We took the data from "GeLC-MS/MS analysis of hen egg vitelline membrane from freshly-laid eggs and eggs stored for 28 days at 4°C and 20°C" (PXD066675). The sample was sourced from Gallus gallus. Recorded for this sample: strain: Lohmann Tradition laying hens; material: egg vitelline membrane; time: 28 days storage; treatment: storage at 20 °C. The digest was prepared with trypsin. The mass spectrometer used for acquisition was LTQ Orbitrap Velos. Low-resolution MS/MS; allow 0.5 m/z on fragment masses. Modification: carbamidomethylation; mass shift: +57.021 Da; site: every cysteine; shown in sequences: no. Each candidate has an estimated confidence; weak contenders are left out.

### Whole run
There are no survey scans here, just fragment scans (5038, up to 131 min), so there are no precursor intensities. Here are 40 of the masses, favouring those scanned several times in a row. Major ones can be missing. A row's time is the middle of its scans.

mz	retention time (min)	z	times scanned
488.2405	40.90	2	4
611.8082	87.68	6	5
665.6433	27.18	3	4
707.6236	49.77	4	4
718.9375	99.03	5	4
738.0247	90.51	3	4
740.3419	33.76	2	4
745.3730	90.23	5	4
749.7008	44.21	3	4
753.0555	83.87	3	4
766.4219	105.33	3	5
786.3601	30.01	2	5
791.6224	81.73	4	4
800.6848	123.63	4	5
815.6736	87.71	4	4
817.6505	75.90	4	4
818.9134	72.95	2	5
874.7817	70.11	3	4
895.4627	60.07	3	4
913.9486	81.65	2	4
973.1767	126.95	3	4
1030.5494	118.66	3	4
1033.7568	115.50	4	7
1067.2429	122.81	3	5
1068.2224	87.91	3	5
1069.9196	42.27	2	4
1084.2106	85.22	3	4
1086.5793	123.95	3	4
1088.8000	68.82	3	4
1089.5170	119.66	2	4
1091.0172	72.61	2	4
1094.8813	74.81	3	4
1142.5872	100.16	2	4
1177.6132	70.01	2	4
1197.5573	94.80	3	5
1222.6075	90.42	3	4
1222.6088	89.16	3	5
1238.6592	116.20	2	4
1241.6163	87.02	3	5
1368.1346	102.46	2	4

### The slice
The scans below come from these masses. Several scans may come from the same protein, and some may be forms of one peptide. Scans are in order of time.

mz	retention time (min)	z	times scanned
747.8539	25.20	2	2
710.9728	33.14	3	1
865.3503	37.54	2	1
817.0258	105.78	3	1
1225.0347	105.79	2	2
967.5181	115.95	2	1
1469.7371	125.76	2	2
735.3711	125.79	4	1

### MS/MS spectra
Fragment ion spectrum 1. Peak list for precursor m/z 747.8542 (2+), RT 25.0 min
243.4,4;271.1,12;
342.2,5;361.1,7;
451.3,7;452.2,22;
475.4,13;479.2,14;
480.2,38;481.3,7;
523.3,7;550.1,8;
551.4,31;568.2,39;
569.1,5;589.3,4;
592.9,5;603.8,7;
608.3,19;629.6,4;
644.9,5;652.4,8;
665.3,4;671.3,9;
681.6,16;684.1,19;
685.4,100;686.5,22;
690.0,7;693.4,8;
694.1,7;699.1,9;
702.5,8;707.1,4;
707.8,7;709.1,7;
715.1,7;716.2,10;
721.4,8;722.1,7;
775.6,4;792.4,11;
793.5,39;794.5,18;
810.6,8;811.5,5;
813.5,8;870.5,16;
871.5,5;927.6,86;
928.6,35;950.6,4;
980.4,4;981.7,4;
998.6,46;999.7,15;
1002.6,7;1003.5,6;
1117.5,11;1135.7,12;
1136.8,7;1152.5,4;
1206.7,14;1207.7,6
Peptide matches: {"QCAHAGGQPLNWR": 0.99}
From: VWFD domain-containing protein (MUC5ACL, A0A8V0ZNE4)
Peak labels: [(685.4, "y5"), (927.6, "y8"), (998.6, "y9"), (568.2, "b5"), (480.2, "b4-NH3"), (928.6, "y8 13C"), (551.4, "b5-NH3"), (686.5, "y5 13C"), (684.1, "y12++"), (608.3, "b6-NH3"), (870.5, "y7"), (999.7, "y9 13C"), (1206.7, "y11"), (479.2, "b4-H2O"), (475.4, "y3"), (271.1, "b2-H2O"), (1135.7, "y10"), (792.4, "b8-H2O"), (1117.5, "b11-NH3"), (813.5, "y6"), (481.3, "b4-NH3 13C"), (1002.6, "b10-H2O"), (1136.8, "y10 13C"), (361.1, "y2"), (1207.7, "y11 13C"), (342.2, "b3-H2O"), (569.1, "b5 13C"), (871.5, "y7 13C"), (665.3, "b7-NH3")]

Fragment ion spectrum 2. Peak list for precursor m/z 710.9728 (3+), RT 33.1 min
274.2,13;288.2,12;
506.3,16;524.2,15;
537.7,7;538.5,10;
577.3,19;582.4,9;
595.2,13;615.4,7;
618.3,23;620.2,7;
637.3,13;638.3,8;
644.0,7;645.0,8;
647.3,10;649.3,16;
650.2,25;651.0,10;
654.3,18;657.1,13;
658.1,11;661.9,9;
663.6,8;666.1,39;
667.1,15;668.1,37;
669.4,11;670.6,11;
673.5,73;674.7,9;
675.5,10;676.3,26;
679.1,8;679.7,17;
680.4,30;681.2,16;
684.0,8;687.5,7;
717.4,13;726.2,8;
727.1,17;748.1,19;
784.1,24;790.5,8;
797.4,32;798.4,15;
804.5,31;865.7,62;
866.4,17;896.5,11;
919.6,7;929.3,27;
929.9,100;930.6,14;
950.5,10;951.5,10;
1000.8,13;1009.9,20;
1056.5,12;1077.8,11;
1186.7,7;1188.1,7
Peptide matches: {"ICKYDEHECVCIYEGR": 0.99}
From: VWFD domain-containing protein (MUC5ACL, A0A8V0ZNE4)
Peak labels: [(929.9, "y14++"), (673.5, "y15+++"), (865.7, "y13++"), (668.1, "b10++"), (797.4, "y6"), (804.5, "b12++"), (680.4, "b5"), (784.1, "y12++"), (618.3, "b9++"), (1009.9, "y15++"), (748.1, "b11++"), (681.2, "b5 13C"), (506.3, "y4-H2O"), (524.2, "y4"), (798.4, "y6 13C"), (274.2, "b2"), (637.3, "y5"), (1056.5, "y8"), (896.5, "y7"), (950.5, "b14++"), (538.5, "b8++"), (661.9, "y10++"), (726.2, "y11++")]

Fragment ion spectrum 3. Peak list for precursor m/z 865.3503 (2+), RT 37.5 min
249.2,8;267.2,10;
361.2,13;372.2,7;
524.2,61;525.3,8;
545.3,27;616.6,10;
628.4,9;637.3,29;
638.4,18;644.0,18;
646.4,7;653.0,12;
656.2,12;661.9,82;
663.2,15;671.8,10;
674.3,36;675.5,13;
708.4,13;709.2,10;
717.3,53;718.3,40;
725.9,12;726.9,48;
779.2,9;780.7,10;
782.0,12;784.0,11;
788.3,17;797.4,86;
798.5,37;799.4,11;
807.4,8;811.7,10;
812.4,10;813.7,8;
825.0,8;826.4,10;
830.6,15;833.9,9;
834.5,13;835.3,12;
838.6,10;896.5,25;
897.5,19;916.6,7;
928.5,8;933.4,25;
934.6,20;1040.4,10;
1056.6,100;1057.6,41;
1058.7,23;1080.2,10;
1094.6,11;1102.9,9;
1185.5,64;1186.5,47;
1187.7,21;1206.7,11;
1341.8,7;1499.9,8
Relative to scan 2, the neutral mass is about 401.21 Da lighter. The peaks in common include scan 2's y4, y5, y6, y7, y8, y10++ and y12++.
Peptide matches: {"YDEHECVCIYEGR": 0.99}
From: VWFD domain-containing protein (MUC5ACL, A0A8V0ZNE4)
Peak labels: [(1056.6, "y8"), (797.4, "y6"), (661.9, "y10++"), (1185.5, "y9"), (524.2, "y4"), (1186.5, "y9 13C"), (1057.6, "y8 13C"), (798.5, "y6 13C"), (674.3, "b5"), (637.3, "y5"), (545.3, "b4"), (896.5, "y7"), (933.4, "b7"), (361.2, "y3"), (834.5, "b6"), (675.5, "b5 13C"), (656.2, "b5-H2O"), (784.0, "y12++"), (1206.7, "b9"), (525.3, "y4 13C"), (1341.8, "a10"), (646.4, "a5")]

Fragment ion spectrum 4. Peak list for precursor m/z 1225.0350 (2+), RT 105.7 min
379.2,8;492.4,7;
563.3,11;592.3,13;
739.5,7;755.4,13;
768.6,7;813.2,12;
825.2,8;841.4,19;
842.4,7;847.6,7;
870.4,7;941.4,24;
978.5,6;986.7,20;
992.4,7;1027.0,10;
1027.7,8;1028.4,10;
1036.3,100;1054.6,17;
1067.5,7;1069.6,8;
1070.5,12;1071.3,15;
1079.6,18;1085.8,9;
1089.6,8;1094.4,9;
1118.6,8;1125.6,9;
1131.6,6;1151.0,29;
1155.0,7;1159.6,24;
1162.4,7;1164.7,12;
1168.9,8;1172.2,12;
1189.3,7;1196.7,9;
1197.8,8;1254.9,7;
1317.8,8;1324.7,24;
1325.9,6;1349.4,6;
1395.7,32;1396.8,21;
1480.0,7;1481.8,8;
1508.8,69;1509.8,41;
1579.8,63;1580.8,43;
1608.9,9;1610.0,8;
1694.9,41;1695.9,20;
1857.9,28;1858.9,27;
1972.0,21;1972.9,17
Peptide matches: {"VYDYYHPEEQALADYNVSCI": 0.99}
From: Alpha-2-macroglobulin like 1 (A2ML1, A0A8V0ZQ48)
Peak labels: [(1036.3, "b17++"), (1508.8, "b12"), (1579.8, "b13"), (1580.8, "b13 13C"), (1694.9, "b14"), (1509.8, "b12 13C"), (1395.7, "b11"), (1857.9, "b15"), (1858.9, "b15 13C"), (1324.7, "b10"), (1159.6, "b19++"), (941.4, "y8"), (1972.0, "b16"), (1396.8, "b11 13C"), (986.7, "b16++"), (1695.9, "b14 13C"), (841.4, "b6"), (1079.6, "b18++"), (1054.6, "y9"), (1972.9, "b16 13C"), (755.4, "y6"), (592.3, "y5"), (1094.4, "y18++"), (1125.6, "y10"), (1608.9, "y14"), (1196.7, "b9"), (379.2, "y3"), (1027.7, "y17-H2O++ or b17-NH3++"), (1610.0, "y14 13C"), (1197.8, "b9 13C"), (842.4, "b6 13C"), (870.4, "y7"), (1067.5, "b8"), (1325.9, "b10 13C")]

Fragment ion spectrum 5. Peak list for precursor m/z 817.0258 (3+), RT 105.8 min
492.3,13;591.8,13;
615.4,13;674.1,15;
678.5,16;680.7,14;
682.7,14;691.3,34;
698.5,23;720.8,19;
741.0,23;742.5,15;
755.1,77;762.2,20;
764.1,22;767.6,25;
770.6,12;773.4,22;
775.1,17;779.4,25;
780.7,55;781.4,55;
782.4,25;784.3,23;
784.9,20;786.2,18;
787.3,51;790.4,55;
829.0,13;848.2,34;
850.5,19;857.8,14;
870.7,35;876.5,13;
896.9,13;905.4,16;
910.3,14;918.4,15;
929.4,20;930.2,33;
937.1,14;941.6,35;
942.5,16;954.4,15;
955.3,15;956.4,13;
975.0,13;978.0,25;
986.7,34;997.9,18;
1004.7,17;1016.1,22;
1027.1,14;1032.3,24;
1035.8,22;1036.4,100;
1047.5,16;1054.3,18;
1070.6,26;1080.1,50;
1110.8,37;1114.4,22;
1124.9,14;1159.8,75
The same neutral mass as scan 4, in a different charge state and at about the same time. Recurring here: scan 4's b16++, b19++, y7 and y8.
Peptide matches: {"VYDYYHPEEQALADYNVSCI": 0.99}
From: Alpha-2-macroglobulin like 1 (A2ML1, A0A8V0ZQ48)
Peak labels: [(1036.4, "b17++ or y17++"), (755.1, "b12++"), (1159.8, "b19++"), (790.4, "b13++"), (941.6, "y8"), (870.7, "y7"), (986.7, "b16++"), (848.2, "b14++"), (698.5, "b11++"), (942.5, "y8 13C")]

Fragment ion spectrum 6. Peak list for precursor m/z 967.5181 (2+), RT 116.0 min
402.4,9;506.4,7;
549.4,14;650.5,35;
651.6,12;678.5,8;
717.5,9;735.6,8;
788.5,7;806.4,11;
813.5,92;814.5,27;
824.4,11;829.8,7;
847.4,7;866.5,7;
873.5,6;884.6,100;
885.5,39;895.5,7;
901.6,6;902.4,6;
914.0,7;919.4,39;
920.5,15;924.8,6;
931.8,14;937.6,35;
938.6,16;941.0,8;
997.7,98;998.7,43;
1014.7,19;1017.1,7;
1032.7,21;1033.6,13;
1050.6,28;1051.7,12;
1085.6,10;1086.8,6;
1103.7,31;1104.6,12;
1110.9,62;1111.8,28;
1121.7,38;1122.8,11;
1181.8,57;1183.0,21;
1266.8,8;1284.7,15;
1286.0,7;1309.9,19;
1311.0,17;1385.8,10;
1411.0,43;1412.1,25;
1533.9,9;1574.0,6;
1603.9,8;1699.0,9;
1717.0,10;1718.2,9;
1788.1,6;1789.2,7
Peptide matches: {"ATSTYTQALLAYTFALAK": 0.99}
From: Alpha-2-macroglobulin like 1 (A2ML1, A0A8V0ZQ48)
Peak labels: [(884.6, "y8"), (997.7, "y9"), (813.5, "y7"), (1110.9, "y10"), (1181.8, "y11"), (1411.0, "y13"), (998.7, "y9 13C"), (885.5, "y8 13C"), (1121.7, "b11"), (937.6, "b9"), (650.5, "y6"), (1103.7, "b11-H2O"), (1111.8, "y10 13C"), (1050.6, "b10"), (814.5, "y7 13C"), (1412.1, "y13 13C"), (1183.0, "y11 13C"), (1032.7, "b10-H2O"), (1309.9, "y12"), (1311.0, "y12 13C"), (938.6, "b9 13C"), (1284.7, "b12"), (549.4, "y5"), (1051.7, "b10 13C"), (651.6, "y6 13C"), (806.4, "b8-H2O"), (824.4, "b8"), (1122.8, "b11 13C"), (1385.8, "b13"), (1717.0, "b16"), (1699.0, "b16-H2O"), (402.4, "y4"), (1603.9, "b15"), (1266.8, "b12-H2O"), (735.6, "b7-H2O"), (1789.2, "b17 13C"), (506.4, "b5-H2O"), (866.5, "y8-H2O"), (1788.1, "b17"), (1574.0, "y14")]

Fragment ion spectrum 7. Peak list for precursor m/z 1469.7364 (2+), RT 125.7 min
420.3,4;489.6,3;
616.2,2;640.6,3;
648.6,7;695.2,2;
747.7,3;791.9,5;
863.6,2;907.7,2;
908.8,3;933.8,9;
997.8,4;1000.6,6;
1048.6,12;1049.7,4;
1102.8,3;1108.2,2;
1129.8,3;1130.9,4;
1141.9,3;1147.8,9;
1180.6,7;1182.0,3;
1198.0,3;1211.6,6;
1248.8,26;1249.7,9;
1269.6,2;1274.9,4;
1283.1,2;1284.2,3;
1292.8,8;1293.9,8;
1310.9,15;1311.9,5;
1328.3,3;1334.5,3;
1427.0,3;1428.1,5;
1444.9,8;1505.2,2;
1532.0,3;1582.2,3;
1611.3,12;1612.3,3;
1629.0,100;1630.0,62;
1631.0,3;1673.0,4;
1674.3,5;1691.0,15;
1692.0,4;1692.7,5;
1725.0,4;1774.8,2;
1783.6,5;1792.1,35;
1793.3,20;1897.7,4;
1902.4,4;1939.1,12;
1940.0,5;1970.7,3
Peptide matches: {"ATLVCLINDFYPSPVTVDWVIDGSTR": 0.99}
From: Ig lambda chain C region (P20763)
Peak labels: [(1629.0, "y15"), (1630.0, "y15 13C"), (1792.1, "y16"), (1248.8, "y11"), (1793.3, "y16 13C"), (1691.0, "b15"), (1310.9, "b11"), (1939.1, "y17"), (1048.6, "y9"), (1147.8, "y10 or b10"), (933.8, "y8"), (1249.7, "y11 13C"), (1293.9, "b11-NH3"), (1292.8, "b11-H2O"), (1444.9, "y13"), (648.6, "y6"), (1000.6, "b9"), (1940.0, "y17 13C"), (1311.9, "b11 13C"), (1049.7, "y9 13C"), (420.3, "y4"), (1673.0, "b15-H2O"), (1692.0, "b15 13C"), (1532.0, "y14"), (747.7, "y7"), (640.6, "b6-H2O"), (1427.0, "y13-H2O")]

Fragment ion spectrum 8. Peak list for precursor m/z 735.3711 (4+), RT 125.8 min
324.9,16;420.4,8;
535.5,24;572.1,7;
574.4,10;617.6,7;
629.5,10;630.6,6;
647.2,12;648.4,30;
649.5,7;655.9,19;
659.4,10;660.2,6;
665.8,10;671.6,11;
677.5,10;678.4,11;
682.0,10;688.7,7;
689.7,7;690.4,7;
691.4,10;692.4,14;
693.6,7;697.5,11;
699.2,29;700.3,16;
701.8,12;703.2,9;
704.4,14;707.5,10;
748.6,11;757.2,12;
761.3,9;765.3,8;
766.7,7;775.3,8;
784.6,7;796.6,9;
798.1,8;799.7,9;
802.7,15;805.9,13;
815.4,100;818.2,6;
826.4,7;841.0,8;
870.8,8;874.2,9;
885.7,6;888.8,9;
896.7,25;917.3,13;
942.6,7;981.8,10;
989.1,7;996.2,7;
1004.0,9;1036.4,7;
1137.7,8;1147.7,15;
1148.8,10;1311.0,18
Peptide matches: {"ATLVCLINDFYPSPVTVDWVIDGSTR": 0.90}
From: Ig lambda chain C region (P20763)
Peak labels: [(815.4, "y15++"), (648.4, "y6"), (896.7, "y16++ or b16++"), (535.5, "y5"), (324.9, "y6++"), (1147.7, "y10 or b10"), (574.4, "y10++ or b10++"), (796.6, "b14++"), (1004.0, "b18++"), (420.4, "y4"), (649.5, "y6 13C"), (766.7, "y14++"), (885.7, "b8")]

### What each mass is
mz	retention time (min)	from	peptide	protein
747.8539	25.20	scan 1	QCAHAGGQPLNWR	MUC5ACL
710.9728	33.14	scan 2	ICKYDEHECVCIYEGR	MUC5ACL
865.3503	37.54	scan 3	YDEHECVCIYEGR	MUC5ACL
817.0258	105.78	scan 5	VYDYYHPEEQALADYNVSCI	A2ML1
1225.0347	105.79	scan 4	VYDYYHPEEQALADYNVSCI	A2ML1
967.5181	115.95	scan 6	ATSTYTQALLAYTFALAK	A2ML1
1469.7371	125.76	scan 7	ATLVCLINDFYPSPVTVDWVIDGSTR	Ig lambda chain C region (P20763)
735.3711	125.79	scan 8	ATLVCLINDFYPSPVTVDWVIDGSTR	Ig lambda chain C region (P20763)

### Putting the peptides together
- Scans 1, 2 and 3: 3 peptides of VWFD domain-containing protein (MUC5ACL, A0A8V0ZNE4). These scans cover residues 321-333 and 1263-1278 of its 2139 residues.
- Scans 4, 5 and 6: 2 peptides of Alpha-2-macroglobulin like 1 (A2ML1, A0A8V0ZQ48). These scans cover residues 706-723 and 1009-1028 of its 1028 residues.